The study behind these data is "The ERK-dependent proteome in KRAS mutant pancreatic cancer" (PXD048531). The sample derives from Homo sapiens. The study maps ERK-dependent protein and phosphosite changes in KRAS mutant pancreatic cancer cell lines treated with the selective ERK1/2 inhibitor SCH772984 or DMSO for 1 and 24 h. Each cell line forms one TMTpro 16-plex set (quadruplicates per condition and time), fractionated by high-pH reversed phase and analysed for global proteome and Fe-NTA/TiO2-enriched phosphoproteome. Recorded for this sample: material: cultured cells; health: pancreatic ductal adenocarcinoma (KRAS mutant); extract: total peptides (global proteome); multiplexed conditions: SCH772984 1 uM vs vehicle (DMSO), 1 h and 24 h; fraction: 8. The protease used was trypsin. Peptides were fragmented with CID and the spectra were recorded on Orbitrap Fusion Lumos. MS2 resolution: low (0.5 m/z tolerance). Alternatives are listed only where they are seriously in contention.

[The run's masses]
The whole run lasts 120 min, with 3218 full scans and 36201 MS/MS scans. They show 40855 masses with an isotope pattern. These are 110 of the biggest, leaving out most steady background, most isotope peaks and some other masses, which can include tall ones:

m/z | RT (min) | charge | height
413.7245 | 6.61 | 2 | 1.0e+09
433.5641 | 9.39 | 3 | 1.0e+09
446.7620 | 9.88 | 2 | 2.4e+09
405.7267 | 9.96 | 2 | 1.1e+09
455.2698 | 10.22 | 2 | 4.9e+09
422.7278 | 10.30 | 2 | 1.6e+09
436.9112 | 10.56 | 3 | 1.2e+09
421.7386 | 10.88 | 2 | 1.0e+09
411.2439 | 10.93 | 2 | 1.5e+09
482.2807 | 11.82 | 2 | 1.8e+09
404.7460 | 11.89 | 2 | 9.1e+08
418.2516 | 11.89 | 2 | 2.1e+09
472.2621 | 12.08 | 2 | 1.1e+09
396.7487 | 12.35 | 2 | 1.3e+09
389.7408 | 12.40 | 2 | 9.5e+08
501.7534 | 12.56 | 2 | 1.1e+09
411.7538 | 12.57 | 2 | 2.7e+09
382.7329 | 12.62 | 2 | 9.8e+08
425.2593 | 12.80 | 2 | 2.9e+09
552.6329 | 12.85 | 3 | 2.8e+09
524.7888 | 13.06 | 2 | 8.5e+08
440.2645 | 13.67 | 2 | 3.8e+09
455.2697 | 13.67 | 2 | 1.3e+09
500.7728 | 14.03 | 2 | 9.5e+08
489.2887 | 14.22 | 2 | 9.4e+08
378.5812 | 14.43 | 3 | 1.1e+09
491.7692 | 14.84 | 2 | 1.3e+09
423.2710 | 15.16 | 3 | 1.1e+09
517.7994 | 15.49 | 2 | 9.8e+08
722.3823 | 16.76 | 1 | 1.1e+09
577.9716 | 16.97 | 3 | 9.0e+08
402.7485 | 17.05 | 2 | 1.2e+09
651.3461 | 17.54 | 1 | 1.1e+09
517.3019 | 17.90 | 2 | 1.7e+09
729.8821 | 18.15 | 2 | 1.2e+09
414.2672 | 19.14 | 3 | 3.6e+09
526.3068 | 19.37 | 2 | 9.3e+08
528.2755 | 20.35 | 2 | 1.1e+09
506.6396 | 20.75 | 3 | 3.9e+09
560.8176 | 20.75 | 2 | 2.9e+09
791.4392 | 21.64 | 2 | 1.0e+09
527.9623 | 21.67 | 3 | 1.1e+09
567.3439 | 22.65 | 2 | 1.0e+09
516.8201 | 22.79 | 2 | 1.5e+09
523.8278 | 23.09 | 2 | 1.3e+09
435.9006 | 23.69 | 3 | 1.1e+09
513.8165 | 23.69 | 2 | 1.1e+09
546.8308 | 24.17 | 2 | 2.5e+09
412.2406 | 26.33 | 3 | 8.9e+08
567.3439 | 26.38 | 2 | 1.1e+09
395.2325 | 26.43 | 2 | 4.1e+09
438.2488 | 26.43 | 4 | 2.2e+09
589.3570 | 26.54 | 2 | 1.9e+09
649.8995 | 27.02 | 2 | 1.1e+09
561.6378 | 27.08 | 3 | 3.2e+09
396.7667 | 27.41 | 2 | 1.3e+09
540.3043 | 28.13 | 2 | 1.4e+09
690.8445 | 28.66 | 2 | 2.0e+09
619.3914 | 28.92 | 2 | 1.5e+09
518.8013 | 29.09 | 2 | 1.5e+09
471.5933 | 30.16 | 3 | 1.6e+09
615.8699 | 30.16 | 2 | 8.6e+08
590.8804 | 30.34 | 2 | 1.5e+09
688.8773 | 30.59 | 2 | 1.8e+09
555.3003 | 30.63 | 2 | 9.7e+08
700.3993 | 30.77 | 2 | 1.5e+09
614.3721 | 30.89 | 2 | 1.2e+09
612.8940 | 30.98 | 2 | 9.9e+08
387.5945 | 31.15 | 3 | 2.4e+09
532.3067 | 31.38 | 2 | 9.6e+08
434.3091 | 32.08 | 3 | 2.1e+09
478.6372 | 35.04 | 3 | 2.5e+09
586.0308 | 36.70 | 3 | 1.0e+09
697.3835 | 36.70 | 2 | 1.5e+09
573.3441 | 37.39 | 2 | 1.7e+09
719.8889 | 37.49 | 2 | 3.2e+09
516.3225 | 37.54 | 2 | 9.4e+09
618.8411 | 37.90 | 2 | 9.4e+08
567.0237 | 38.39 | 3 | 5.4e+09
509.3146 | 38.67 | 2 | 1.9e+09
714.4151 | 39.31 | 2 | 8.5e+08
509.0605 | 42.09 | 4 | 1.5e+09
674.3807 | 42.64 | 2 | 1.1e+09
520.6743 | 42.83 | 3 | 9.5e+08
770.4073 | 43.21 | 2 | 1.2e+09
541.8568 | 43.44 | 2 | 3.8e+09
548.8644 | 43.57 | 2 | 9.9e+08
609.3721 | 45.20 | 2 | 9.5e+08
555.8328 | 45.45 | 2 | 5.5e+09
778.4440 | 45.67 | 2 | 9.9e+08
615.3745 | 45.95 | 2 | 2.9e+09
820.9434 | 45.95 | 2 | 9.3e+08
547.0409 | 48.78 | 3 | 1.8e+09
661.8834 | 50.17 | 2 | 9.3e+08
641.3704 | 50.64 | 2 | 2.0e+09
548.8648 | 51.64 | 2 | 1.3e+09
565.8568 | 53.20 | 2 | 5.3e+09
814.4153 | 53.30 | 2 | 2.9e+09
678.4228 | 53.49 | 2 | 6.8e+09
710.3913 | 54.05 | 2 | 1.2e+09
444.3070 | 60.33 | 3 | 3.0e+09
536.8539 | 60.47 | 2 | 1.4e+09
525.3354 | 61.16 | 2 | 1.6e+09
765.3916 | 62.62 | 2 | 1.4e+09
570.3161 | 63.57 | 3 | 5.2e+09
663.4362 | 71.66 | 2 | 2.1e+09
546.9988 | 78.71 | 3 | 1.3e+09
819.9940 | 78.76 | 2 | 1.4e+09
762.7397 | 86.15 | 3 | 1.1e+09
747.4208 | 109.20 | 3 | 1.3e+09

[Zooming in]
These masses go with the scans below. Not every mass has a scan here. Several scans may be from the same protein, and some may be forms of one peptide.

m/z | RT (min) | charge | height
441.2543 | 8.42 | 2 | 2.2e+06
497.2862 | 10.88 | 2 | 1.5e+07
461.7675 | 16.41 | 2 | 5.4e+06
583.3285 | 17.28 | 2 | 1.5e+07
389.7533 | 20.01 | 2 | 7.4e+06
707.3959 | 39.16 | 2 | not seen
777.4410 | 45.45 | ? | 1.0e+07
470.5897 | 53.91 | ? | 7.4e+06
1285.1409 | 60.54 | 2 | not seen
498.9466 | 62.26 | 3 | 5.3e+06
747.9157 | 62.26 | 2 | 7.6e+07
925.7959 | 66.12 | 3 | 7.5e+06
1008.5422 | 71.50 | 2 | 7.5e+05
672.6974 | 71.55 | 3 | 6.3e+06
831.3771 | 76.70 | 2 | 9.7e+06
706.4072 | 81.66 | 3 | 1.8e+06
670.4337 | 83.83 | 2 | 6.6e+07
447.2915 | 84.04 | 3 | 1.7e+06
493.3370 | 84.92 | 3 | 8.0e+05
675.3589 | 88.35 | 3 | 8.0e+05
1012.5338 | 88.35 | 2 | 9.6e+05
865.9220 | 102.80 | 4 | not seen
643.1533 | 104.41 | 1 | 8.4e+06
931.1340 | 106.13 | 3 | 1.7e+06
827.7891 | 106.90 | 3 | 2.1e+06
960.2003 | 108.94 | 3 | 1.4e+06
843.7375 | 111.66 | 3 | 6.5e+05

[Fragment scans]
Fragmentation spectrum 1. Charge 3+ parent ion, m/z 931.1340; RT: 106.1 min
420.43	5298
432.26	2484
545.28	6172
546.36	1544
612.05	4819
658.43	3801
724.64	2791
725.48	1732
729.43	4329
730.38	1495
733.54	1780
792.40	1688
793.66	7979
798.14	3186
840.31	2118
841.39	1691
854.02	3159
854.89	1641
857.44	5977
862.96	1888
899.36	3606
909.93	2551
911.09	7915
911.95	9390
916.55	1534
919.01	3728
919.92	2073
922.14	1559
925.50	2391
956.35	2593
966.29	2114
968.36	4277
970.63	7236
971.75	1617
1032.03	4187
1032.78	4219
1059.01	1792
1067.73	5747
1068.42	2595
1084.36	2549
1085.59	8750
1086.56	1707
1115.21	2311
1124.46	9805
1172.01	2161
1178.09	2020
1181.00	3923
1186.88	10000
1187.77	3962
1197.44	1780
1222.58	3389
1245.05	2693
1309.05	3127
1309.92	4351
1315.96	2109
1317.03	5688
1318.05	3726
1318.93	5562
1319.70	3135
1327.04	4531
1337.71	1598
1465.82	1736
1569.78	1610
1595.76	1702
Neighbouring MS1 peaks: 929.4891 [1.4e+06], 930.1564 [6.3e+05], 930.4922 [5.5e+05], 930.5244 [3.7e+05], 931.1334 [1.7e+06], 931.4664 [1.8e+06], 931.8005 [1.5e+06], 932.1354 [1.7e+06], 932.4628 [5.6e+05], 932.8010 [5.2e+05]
Ranking:
1. [TMTpro]-N[Deamidated]ELMYQLEQDHDLQAILQER	0.85
2. [TMTpro]-NELMYQ[Deamidated]LEQDHDLQAILQER	0.05
Too few site-determining ions to place the modification firmly.
Source protein: ATP-dependent RNA helicase A (DHX9, Q08211)
Matched peaks, assuming the first: 420.43 b1, 432.26 y3, 545.28 y4, 546.36 y4 isotope, 612.05 y10++, 658.43 y5, 724.64 y12-H2O++, 729.43 y6, 730.38 y6 isotope, 733.54 y12++, 798.14 y13++, 854.02 b11++, 857.44 y7, 925.50 parent-H2O+++, 956.35 b5, 968.36 b13++, 970.63 y8, 971.75 y8 isotope, 1032.03 b14++, 1067.73 b15++, 1084.36 b6, 1085.59 y9, 1086.56 y9 isotope, 1115.21 b16-H2O++, 1124.46 b16++, 1181.00 b17++, 1186.88 y19++, 1197.44 b7, 1222.58 y10, 1245.05 b18++, 1309.05 b19++, 1337.71 y11, 1465.82 y12, 1569.78 b10

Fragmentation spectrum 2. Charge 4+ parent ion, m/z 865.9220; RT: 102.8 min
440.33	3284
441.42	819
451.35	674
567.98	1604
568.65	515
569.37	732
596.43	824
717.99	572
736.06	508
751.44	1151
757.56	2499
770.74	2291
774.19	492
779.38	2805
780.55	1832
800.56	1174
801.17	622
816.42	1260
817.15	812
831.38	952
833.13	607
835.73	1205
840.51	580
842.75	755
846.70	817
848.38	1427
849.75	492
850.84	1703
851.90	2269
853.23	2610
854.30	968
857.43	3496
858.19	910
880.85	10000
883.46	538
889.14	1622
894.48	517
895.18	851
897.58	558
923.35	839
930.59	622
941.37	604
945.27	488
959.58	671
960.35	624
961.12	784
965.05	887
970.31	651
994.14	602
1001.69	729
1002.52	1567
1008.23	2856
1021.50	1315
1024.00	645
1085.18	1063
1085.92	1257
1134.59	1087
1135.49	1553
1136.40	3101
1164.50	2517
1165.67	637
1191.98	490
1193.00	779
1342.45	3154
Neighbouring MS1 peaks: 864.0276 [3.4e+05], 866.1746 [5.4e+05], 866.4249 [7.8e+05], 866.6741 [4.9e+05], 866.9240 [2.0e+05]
Ranking:
1. [TMTpro]-DDLLGLLHC[Carbamidomethyl]EEC[Carbamidomethyl]PPSQTGPEEPLEPAPR	0.90
Source protein: Amyloid-beta A4 precursor protein-binding family A member 3 (APBA3, O96018)
Matched peaks: 440.33 y4, 441.42 y4 isotope, 567.98 y10++, 569.37 y5, 596.43 y11++, 736.06 b10++, 779.38 y7, 780.55 y7 isotope, 851.90 y16++, 880.85 b12++, 1085.18 b16++, 1134.59 y10, 1135.49 b17++, 1164.50 b18++

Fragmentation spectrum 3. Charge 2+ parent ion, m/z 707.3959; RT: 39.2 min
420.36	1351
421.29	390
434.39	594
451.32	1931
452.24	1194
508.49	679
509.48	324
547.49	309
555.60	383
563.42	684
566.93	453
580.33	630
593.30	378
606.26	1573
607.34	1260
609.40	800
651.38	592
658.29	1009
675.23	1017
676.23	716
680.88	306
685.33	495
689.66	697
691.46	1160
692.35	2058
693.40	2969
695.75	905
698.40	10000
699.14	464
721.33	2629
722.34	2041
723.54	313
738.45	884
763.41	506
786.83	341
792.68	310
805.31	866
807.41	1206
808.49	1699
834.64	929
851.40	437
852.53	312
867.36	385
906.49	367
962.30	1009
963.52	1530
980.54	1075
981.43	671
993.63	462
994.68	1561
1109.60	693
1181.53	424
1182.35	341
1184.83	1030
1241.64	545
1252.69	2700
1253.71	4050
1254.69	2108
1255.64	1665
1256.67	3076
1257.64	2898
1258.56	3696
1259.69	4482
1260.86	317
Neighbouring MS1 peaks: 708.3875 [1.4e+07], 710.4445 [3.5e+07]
Ranking:
1. [TMTpro]-DEGSVGNK[TMTpro]	0.50
2. [TMTpro]-ENSGAAEK[TMTpro]	0.05
The evidence is split between these peptides.
Source protein: FYVE, RhoGEF and PH domain-containing protein 5 (FGD5, Q6ZNL6), if the peptide is right
Matched peaks, assuming the first: 420.36 b1, 421.29 b1 isotope, 434.39 y1-NH3, 451.32 y1, 547.49 y2-H2O, 606.26 b3, 675.23 b4-H2O, 693.40 b4, 698.40 parent-H2O++, 721.33 y4, 808.49 y5, 963.52 b7, 994.68 y7

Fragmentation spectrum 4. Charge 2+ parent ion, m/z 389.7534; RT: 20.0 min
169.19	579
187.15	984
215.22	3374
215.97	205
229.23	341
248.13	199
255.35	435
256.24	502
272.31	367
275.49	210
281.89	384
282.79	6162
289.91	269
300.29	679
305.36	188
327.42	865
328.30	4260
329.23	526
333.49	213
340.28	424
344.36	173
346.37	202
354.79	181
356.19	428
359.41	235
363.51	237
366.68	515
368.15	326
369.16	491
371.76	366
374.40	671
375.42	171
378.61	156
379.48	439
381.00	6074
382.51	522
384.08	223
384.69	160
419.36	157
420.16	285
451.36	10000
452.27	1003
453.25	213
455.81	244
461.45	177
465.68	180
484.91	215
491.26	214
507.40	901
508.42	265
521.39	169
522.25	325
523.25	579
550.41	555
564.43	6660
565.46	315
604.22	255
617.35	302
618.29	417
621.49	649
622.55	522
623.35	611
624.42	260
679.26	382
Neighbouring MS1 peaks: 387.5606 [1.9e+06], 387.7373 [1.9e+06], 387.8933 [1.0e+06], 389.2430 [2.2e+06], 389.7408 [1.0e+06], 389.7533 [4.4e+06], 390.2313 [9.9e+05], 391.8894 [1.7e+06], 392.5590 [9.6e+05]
Ranking: no reliable match

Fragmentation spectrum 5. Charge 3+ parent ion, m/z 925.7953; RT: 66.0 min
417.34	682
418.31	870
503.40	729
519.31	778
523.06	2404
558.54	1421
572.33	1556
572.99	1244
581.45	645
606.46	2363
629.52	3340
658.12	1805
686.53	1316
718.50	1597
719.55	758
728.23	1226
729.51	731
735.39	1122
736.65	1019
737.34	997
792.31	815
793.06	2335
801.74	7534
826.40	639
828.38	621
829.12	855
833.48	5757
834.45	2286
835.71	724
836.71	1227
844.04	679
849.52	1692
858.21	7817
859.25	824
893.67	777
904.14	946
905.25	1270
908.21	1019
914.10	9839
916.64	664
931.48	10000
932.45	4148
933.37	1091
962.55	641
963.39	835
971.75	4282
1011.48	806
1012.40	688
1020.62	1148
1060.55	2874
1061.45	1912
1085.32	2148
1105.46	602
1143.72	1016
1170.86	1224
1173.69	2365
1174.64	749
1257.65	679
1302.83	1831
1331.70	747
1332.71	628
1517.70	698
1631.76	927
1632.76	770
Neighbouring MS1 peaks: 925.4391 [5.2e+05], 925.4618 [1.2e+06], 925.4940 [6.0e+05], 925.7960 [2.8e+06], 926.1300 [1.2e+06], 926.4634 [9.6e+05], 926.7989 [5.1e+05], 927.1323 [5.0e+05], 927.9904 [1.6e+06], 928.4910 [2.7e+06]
Ranking: no reliable match

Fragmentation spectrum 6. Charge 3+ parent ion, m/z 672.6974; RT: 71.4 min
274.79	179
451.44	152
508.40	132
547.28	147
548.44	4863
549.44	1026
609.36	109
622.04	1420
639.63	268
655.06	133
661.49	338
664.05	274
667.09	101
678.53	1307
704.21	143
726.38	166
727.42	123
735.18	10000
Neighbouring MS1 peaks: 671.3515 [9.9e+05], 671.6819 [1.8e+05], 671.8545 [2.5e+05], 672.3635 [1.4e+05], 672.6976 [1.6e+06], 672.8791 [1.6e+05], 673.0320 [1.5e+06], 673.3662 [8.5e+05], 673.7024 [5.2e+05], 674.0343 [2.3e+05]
Ranking:
1. [TMTpro]-EEYTDDNALIPK[TMTpro]	0.90
Source protein: E3 ubiquitin-protein ligase RBBP6 (RBBP6, Q7Z6E9)
Matched peaks: 548.44 y2, 549.44 y2 isotope, 622.04 b8++, 661.49 y3, 678.53 b9++, 735.18 b10++

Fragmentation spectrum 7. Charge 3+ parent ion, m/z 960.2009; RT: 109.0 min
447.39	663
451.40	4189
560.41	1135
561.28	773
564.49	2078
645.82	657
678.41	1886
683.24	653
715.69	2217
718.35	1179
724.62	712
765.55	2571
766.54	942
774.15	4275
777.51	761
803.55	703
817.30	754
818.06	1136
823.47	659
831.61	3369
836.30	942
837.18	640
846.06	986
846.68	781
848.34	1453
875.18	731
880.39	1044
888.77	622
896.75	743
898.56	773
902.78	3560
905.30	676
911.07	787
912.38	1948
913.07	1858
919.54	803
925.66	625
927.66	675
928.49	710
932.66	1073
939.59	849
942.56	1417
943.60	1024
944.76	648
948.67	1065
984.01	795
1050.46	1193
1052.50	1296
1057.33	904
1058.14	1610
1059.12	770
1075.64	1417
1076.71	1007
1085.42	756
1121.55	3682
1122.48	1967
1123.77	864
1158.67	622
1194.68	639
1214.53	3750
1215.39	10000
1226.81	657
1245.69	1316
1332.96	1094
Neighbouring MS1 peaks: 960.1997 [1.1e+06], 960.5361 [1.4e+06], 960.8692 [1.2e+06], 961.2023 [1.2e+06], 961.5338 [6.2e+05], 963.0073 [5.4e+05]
Ranking:
1. [TMTpro]-LTESLAMAPASAVSGLYFSNLK[TMTpro]	0.99
Source protein: Methionine synthase (MTR, Q99707)
Matched peaks: 451.40 y1, 564.49 y2, 678.41 y3, 724.62 b12++, 765.55 y4, 766.54 y4 isotope, 774.15 b13++, 846.06 b15++, 848.34 b5, 902.78 b16++, 912.38 y5, 919.54 b6, 984.01 b17++, 1050.46 b7, 1075.64 y6, 1076.71 y6 isotope, 1121.55 b8, 1122.48 b8 isotope, 1214.53 b21++, 1245.69 y8, 1332.96 y9

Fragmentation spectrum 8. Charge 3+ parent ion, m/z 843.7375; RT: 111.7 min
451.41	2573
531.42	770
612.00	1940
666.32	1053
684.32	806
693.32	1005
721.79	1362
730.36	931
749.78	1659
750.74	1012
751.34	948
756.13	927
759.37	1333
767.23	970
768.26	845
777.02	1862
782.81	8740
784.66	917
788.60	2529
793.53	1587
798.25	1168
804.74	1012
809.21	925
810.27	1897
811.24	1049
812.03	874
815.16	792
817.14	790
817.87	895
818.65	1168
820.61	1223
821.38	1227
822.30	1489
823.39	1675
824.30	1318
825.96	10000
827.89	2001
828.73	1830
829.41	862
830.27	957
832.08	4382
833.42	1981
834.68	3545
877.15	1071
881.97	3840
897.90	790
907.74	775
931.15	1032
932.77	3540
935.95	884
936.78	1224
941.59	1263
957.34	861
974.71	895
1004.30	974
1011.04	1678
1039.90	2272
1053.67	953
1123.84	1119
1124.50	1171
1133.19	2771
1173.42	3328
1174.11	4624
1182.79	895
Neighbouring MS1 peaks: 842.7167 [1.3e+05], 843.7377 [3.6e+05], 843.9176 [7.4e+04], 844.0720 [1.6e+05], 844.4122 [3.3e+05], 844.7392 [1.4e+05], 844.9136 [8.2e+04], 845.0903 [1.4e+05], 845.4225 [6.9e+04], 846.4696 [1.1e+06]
Ranking:
1. [TMTpro]-LIDNFEGEYDYVTNEGTVF	0.60
Source protein: Prolyl endopeptidase (PREP, P48147), if the peptide is right
Matched peaks: 531.42 b2, 666.32 y6, 693.32 b9++, 767.23 y7, 832.08 b11++, 881.97 b12++, 907.74 b5, 932.77 b13++, 1133.19 b17++, 1173.42 b18-H2O++, 1182.79 b18++

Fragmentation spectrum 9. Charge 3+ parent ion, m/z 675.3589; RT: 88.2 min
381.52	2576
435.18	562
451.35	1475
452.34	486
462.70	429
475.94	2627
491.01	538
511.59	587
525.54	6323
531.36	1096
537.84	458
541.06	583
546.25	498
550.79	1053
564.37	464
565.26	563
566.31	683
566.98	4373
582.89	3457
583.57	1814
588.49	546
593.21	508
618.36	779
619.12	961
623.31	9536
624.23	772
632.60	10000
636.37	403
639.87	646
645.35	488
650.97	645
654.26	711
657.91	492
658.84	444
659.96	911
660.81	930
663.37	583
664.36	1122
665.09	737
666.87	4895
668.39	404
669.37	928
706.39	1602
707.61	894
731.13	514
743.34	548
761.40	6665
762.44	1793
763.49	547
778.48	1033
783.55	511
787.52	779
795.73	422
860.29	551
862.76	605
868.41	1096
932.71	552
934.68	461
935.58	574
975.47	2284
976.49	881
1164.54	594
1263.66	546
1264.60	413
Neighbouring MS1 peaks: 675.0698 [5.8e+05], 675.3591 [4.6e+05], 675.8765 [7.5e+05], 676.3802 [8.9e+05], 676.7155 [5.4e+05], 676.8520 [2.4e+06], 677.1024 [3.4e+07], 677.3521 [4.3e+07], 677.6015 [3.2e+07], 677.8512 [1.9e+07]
Ranking:
1. [TMTpro]-LQC[Carbamidomethyl]PFVDVPAGTYPR	0.99
Source protein: Rho GTPase-activating protein 5 (ARHGAP5, Q13017)
Matched peaks: 381.52 y7++, 435.18 y3, 475.94 b5++, 525.54 b6++, 537.84 y10++, 546.25 b2, 582.89 b7++, 593.21 y5, 623.31 b8-H2O++, 632.60 b8++, 659.96 y12++, 664.36 y6, 669.37 parent-H2O+++, 706.39 b3, 761.40 y7, 762.44 y7 isotope, 868.41 b13-H2O++ or b13-NH3++, 975.47 y9, 976.49 y9 isotope, 1164.54 b7, 1263.66 b8, 1264.60 b8 isotope

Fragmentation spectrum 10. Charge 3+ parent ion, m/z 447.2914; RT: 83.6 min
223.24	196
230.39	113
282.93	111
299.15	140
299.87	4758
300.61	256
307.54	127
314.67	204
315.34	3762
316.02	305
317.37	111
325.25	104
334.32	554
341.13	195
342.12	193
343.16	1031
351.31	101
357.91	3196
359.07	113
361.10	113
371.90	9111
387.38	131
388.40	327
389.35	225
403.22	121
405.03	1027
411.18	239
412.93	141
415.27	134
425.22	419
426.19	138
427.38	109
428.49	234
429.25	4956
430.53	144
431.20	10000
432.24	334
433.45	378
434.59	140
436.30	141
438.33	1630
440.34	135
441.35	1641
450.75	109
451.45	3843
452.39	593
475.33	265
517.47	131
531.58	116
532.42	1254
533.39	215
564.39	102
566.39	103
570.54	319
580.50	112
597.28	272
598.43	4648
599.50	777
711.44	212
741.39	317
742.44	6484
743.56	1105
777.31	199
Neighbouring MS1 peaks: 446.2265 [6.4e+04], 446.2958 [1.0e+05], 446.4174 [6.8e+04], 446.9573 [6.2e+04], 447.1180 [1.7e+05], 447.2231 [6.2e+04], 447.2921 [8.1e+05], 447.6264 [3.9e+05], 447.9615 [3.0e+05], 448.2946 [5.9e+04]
Ranking:
1. [TMTpro]-GLGPLFK[TMTpro]	0.95
Source protein: Coatomer subunit gamma-1 (COPG1, Q9Y678)
Matched peaks: 299.87 y2++, 315.34 b4++, 334.32 a1, 371.90 b5++, 405.03 y4++, 441.35 parent-H2O+++, 451.45 y1, 452.39 y1 isotope, 475.33 b2, 532.42 b3, 533.39 b3 isotope, 598.43 y2, 599.50 y2 isotope, 711.44 y3, 742.44 b5, 743.56 b5 isotope

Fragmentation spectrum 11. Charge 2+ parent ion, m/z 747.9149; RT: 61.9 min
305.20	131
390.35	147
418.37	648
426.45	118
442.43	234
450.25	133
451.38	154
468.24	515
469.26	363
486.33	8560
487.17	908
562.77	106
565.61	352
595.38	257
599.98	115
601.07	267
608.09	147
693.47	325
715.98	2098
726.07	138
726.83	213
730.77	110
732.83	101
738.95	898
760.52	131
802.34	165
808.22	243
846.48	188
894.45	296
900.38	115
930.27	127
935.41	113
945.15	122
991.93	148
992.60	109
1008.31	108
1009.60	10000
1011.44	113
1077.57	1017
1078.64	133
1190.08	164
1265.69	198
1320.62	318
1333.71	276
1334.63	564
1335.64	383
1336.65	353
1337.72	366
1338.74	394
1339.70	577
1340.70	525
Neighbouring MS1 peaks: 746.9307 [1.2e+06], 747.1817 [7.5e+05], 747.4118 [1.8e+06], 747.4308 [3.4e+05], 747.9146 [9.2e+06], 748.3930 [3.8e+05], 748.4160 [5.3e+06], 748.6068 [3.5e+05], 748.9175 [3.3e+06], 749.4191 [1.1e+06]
Ranking:
1. [TMTpro]-LFQSNDPTLR	0.99
Source protein: Coatomer subunit gamma-1 (COPG1, Q9Y678)
Matched peaks: 418.37 b1, 468.24 y4-H2O, 486.33 y4, 487.17 y4 isotope, 693.47 b3, 738.95 parent-H2O++, 894.45 b5, 1009.60 b6, 1077.57 y9, 1320.62 b9

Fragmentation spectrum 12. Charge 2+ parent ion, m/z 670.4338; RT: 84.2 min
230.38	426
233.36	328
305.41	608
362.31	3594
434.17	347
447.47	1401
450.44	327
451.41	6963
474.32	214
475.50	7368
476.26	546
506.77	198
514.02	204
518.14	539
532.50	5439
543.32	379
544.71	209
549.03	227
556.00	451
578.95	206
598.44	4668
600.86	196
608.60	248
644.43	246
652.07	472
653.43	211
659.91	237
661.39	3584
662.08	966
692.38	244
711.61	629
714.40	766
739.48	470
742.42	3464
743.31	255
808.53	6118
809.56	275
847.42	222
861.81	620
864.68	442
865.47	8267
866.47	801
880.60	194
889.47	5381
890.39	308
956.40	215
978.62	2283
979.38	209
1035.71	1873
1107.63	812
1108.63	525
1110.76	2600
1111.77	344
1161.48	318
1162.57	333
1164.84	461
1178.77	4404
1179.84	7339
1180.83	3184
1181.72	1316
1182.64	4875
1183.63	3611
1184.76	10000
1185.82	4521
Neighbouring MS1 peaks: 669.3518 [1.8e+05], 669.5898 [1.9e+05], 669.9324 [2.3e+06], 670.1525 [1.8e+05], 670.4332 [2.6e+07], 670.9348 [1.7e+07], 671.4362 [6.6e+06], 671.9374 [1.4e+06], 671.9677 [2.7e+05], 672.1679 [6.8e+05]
Same neutral mass as scan 10, in a different charge state. The peaks in common include that scan's b2, b3, b5, y1, y2 and y3.
Ranking:
1. [TMTpro]-GLGPLFK[TMTpro]	0.99
Source protein: Coatomer subunit gamma-1 (COPG1, Q9Y678)
Matched peaks: 362.31 b1, 447.47 a2, 451.41 y1, 475.50 b2, 532.50 b3, 598.44 y2, 661.39 parent-H2O++, 711.61 y3, 742.42 b5, 743.31 b5 isotope, 808.53 y4, 809.56 y4 isotope, 865.47 y5, 866.47 y5 isotope, 889.47 b6, 890.39 b6 isotope, 978.62 y6

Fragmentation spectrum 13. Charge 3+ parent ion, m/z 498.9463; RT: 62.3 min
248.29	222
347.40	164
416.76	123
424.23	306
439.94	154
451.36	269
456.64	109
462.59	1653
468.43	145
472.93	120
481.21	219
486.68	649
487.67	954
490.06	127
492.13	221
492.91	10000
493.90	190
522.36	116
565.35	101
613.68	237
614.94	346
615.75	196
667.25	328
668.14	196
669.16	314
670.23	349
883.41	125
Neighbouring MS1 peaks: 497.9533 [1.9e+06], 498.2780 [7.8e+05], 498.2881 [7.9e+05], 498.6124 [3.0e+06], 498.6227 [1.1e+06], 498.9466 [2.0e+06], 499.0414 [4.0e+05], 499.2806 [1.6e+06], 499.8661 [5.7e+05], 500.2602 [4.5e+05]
Ranking:
1. [TMTpro]-LFQSNDPTLR	0.60
Source protein: Coatomer subunit gamma-1 (COPG1, Q9Y678), if the peptide is right
Matched peaks: 492.91 parent-H2O+++

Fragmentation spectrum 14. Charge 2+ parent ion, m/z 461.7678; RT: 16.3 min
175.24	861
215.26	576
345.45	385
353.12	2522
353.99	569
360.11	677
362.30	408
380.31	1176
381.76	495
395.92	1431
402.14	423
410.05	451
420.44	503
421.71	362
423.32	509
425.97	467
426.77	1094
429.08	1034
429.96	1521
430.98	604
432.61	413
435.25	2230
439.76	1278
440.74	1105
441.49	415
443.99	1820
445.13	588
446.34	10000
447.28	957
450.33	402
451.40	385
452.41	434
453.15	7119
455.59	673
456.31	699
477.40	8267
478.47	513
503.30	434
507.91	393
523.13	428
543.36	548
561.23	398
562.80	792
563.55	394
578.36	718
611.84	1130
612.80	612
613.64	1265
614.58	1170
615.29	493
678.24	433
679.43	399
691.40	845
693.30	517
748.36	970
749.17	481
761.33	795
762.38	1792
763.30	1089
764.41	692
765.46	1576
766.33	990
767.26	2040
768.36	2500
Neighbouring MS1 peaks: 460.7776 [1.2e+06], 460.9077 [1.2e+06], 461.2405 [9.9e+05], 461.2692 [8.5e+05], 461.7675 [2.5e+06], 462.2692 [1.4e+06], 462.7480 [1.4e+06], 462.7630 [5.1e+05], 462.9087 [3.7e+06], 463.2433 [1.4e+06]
Ranking: unassigned

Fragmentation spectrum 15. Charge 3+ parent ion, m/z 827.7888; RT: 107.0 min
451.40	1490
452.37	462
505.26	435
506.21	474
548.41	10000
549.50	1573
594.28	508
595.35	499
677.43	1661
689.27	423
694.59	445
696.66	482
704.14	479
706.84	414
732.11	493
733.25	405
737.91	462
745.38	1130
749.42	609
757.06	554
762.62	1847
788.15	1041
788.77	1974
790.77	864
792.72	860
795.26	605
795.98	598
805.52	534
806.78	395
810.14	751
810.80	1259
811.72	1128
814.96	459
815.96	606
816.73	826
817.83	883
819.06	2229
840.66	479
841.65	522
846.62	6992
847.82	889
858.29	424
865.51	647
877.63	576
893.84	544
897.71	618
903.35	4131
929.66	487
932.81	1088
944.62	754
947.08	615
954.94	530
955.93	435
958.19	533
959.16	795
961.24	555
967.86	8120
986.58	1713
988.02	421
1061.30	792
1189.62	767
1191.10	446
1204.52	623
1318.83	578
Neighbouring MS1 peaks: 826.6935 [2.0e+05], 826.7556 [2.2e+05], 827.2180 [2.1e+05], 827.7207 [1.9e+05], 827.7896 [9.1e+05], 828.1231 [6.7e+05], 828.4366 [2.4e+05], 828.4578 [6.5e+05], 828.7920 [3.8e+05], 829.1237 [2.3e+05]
Ranking:
1. [TMTpro]-IQDALC[Carbamidomethyl]ALESSQALEPK[TMTpro]	0.99
Source protein: Sorting nexin-19 (SNX19, Q92543)
Matched peaks: 451.40 y1, 452.37 y1 isotope, 548.41 y2, 549.50 y2 isotope, 677.43 y3, 810.80 b12++, 819.06 y12++, 846.62 b13++, 903.35 b14++, 967.86 b15++, 1189.62 b8, 1318.83 b9

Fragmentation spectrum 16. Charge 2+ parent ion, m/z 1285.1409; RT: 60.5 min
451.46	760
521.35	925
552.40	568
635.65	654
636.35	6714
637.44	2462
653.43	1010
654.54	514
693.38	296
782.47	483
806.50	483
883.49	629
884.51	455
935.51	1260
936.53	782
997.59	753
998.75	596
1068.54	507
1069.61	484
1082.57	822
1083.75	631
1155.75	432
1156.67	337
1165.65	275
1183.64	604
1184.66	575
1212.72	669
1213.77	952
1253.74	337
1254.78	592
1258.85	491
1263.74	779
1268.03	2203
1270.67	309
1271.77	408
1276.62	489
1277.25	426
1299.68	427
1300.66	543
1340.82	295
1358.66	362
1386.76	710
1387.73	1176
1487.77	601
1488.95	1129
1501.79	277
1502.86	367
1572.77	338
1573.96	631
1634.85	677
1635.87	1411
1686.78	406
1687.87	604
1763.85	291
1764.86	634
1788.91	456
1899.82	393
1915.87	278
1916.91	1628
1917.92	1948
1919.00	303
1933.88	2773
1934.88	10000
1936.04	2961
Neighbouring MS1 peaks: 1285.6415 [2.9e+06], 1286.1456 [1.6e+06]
Ranking:
1. [TMTpro]-SENGLEFTSSGSANTETTK[TMTpro] via the M+1 peak	0.90
Source protein: Non-selective voltage-gated ion channel VDAC1 (VDAC1, P21796)
Matched peaks: 451.46 y1, 521.35 b2, 552.40 y2, 636.35 y3-NH3, 637.44 y3-NH3 isotope, 653.43 y3, 654.54 y3 isotope, 782.47 y4, 883.49 y5, 884.51 y5 isotope, 997.59 y6, 998.75 y6 isotope, 1068.54 y7, 1155.75 y8, 1156.67 y8 isotope, 1165.65 b8-NH3, 1212.72 y9, 1299.68 y10, 1386.76 y11, 1487.77 y12, 1634.85 y13, 1763.85 y14, 1915.87 b16, 1916.91 y16-NH3, 1917.92 y16-NH3 isotope, 1933.88 y16

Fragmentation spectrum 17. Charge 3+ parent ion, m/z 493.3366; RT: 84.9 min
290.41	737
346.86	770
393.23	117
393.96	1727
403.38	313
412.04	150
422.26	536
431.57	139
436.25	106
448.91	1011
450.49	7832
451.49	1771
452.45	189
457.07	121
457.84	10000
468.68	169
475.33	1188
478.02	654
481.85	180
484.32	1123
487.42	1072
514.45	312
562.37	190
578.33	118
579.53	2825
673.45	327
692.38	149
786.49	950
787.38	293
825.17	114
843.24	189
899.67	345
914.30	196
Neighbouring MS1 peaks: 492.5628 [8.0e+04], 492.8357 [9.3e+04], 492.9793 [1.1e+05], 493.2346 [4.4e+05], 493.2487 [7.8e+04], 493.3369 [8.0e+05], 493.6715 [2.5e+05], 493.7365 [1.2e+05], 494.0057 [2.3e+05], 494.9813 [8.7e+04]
Ranking:
1. [TMTpro]-VAVVLIQK[TMTpro]	0.99
Source protein: Trafficking protein particle complex subunit 11 (TRAPPC11, Q7Z392)
Matched peaks: 290.41 y2++, 346.86 y3++, 393.96 b5++, 403.38 y4++, 450.49 b6++, 475.33 b2, 487.42 parent-H2O+++, 514.45 b7++, 579.53 y2, 673.45 b4, 786.49 b5, 787.38 b5 isotope, 899.67 b6

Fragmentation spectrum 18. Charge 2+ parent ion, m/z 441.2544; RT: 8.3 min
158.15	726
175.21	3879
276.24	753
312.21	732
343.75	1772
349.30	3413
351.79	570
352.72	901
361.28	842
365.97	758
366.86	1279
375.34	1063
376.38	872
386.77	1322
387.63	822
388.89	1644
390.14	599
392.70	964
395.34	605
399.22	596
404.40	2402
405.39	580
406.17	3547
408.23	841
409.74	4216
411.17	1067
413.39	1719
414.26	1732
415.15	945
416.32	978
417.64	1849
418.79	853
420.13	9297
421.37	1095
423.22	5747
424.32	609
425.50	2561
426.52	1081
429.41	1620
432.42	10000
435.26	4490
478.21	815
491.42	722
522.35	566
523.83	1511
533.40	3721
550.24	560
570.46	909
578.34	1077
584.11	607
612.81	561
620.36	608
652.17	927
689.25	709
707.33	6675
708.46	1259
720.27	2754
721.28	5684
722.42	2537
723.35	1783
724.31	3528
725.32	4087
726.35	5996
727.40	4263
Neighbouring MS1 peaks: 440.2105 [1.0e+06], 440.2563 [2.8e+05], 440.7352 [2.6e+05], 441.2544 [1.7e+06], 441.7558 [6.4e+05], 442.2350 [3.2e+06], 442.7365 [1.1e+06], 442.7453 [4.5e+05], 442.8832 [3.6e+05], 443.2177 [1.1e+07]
Ranking: unknown

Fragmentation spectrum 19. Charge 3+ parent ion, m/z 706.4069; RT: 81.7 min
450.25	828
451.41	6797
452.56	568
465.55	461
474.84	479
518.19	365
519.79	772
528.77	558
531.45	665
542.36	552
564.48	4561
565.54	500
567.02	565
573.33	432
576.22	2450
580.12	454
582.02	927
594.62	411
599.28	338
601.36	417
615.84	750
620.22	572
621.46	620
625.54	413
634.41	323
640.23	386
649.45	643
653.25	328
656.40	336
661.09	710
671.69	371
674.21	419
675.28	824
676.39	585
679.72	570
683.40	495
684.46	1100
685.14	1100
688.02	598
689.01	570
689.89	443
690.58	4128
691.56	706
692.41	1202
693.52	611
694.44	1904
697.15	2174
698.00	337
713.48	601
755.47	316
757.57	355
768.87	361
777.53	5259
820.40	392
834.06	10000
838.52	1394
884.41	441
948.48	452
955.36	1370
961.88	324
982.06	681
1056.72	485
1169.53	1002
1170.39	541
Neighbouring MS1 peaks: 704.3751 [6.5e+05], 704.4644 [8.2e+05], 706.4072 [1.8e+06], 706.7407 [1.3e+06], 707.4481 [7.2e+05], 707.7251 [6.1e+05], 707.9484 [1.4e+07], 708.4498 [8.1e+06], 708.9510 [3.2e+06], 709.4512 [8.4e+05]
Ranking:
1. [TMTpro]-TYN[Deamidated]ASITLQQQLK[TMTpro]	0.95
Source protein: DNA topoisomerase 1 (TOP1, P11387)
Matched peaks: 451.41 y1, 452.56 y1 isotope, 531.45 y6++, 564.48 y2, 565.54 y2 isotope, 576.22 b8-H2O++, 582.02 y7++, 656.40 a3, 684.46 b3, 692.41 y3, 693.52 y3 isotope, 755.47 b4, 777.53 b11++, 820.40 y4, 834.06 b12++, 948.48 y5, 955.36 b6, 1169.53 b8, 1170.39 b8 isotope

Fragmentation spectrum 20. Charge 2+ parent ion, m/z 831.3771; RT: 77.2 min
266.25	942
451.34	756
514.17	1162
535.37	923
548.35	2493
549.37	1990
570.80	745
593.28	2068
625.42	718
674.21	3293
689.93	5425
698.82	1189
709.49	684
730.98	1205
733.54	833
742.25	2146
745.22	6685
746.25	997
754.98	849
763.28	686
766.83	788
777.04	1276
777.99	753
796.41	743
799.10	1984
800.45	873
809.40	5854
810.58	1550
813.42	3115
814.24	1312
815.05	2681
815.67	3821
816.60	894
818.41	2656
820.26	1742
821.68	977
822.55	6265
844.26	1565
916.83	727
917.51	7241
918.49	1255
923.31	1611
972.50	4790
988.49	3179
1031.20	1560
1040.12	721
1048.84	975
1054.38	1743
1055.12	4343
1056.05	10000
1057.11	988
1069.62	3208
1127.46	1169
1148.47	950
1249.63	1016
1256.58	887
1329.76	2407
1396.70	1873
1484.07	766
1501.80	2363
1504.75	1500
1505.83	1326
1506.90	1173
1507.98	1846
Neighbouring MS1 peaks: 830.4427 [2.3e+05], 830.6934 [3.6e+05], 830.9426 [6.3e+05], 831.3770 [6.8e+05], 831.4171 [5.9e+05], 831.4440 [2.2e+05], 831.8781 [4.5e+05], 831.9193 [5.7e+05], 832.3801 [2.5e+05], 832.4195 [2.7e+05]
Ranking:
1. [TMTpro]-EDPTAVAC[Carbamidomethyl]TFSC[Carbamidomethyl]	0.99
Source protein: Coatomer subunit gamma-1 (COPG1, Q9Y678)
Matched peaks: 514.17 y4, 674.21 y5, 745.22 y6, 746.25 y6 isotope, 800.45 b5-H2O, 818.41 b5, 822.55 parent-H2O++, 844.26 y7, 917.51 b6, 918.49 b6 isotope, 988.49 b7, 1148.47 b8, 1249.63 b9, 1396.70 b10

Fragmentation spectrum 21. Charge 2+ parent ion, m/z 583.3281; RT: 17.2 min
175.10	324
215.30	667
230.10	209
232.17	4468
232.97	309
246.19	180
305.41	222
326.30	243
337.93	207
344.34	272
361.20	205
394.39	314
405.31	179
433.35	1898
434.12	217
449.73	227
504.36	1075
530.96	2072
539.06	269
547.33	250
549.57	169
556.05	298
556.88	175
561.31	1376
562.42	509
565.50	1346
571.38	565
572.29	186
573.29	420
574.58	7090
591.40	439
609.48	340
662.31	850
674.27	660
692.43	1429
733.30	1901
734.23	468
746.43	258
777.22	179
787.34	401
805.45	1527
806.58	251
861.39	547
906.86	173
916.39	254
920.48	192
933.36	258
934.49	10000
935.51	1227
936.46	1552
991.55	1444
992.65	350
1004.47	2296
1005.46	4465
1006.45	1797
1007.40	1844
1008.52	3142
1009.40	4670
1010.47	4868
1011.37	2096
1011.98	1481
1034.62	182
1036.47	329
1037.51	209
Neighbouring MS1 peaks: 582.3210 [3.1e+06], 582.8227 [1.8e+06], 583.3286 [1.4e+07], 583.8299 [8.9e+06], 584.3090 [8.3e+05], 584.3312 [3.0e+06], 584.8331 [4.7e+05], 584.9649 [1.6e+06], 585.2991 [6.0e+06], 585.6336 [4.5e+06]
Ranking:
1. [TMTpro]-QASTLEGR	0.99
Source protein: Exosome complex exonuclease RRP44 (DIS3, Q9Y2L1)
Matched peaks: 175.10 y1, 232.17 y2, 361.20 y3, 405.31 a1, 433.35 b1, 504.36 b2, 573.29 b3-H2O, 574.58 parent-H2O++, 591.40 b3, 662.31 y6, 692.43 b4, 733.30 y7, 734.23 y7 isotope, 805.45 b5, 806.58 b5 isotope, 934.49 b6, 935.51 b6 isotope, 991.55 b7, 992.65 b7 isotope

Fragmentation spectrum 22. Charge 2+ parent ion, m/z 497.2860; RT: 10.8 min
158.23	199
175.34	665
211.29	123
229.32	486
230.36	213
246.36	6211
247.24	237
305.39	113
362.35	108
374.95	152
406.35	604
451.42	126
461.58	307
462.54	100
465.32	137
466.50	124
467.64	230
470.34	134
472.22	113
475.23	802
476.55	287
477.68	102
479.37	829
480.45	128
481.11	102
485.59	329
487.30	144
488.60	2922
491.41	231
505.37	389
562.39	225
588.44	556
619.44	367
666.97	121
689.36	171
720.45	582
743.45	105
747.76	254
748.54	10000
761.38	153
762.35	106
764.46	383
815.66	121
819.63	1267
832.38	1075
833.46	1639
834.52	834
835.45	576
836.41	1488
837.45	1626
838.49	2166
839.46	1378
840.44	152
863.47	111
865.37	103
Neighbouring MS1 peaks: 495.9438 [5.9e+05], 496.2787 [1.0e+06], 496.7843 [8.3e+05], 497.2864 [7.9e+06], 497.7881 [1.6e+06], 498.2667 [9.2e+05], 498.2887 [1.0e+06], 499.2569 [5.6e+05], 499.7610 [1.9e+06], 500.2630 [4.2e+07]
Ranking:
1. [TMTpro]-TVGGEAR	0.95
Source protein: Methionine synthase (MTR, Q99707)
Matched peaks: 175.34 y1, 229.32 y2-NH3, 246.36 y2, 406.35 b1, 488.60 parent-H2O++, 505.37 b2, 562.39 b3, 588.44 y6, 619.44 b4, 720.45 a5, 748.54 b5, 819.63 b6

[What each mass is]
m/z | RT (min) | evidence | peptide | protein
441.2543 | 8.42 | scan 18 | unknown | -
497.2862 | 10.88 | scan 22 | [TMTpro]-TVGGEAR | MTR
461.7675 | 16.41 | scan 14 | unknown | -
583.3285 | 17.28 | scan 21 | [TMTpro]-QASTLEGR | DIS3
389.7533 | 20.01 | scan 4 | unknown | -
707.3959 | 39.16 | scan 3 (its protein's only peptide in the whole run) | [TMTpro]-DEGSVGNK[TMTpro] (only a guess) | FGD5, if the peptide is right (rests on one peptide)
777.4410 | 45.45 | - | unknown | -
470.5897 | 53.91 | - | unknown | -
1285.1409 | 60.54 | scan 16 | [TMTpro]-SENGLEFTSSGSANTETTK[TMTpro] via the M+1 peak | VDAC1
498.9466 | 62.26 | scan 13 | [TMTpro]-LFQSNDPTLR (uncertain) | COPG1, if the peptide is right
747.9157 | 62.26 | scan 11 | [TMTpro]-LFQSNDPTLR | COPG1
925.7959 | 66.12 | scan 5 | unknown | -
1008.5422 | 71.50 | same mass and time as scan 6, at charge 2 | [TMTpro]-EEYTDDNALIPK[TMTpro] | RBBP6
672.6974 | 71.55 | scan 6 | [TMTpro]-EEYTDDNALIPK[TMTpro] | RBBP6
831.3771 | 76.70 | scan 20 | [TMTpro]-EDPTAVAC[Carbamidomethyl]TFSC[Carbamidomethyl] | COPG1
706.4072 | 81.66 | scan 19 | [TMTpro]-TYN[Deamidated]ASITLQQQLK[TMTpro] | TOP1
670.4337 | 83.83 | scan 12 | [TMTpro]-GLGPLFK[TMTpro] | COPG1
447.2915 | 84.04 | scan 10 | [TMTpro]-GLGPLFK[TMTpro] | COPG1
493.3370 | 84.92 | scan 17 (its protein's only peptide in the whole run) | [TMTpro]-VAVVLIQK[TMTpro] | TRAPPC11 (rests on one peptide)
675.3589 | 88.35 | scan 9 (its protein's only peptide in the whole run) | [TMTpro]-LQC[Carbamidomethyl]PFVDVPAGTYPR | ARHGAP5 (rests on one peptide)
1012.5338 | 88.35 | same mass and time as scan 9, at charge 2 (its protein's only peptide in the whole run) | [TMTpro]-LQC[Carbamidomethyl]PFVDVPAGTYPR | ARHGAP5 (rests on one peptide)
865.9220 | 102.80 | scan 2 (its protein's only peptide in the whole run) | [TMTpro]-DDLLGLLHC[Carbamidomethyl]EEC[Carbamidomethyl]PPSQTGPEEPLEPAPR | APBA3 (rests on one peptide)
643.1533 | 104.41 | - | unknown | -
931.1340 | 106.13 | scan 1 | [TMTpro]-N[Deamidated]ELMYQLEQDHDLQAILQER (site uncertain) | DHX9
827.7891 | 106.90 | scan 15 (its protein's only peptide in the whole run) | [TMTpro]-IQDALC[Carbamidomethyl]ALESSQALEPK[TMTpro] | SNX19 (rests on one peptide)
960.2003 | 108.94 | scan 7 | [TMTpro]-LTESLAMAPASAVSGLYFSNLK[TMTpro] | MTR
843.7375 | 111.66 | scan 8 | [TMTpro]-LIDNFEGEYDYVTNEGTVF (uncertain) | PREP, if the peptide is right

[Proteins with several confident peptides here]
- Scans 7 and 22: 2 peptides of Methionine synthase (MTR, Q99707). These scans cover residues 1001-1007 and 1203-1224 of its 1265 residues.
- Scans 10, 11, 12 and 20: 3 peptides of Coatomer subunit gamma-1 (COPG1, Q9Y678). These scans cover residues 76-85, 625-631 and 715-726 of its 874 residues. Scan 13 may belong here too.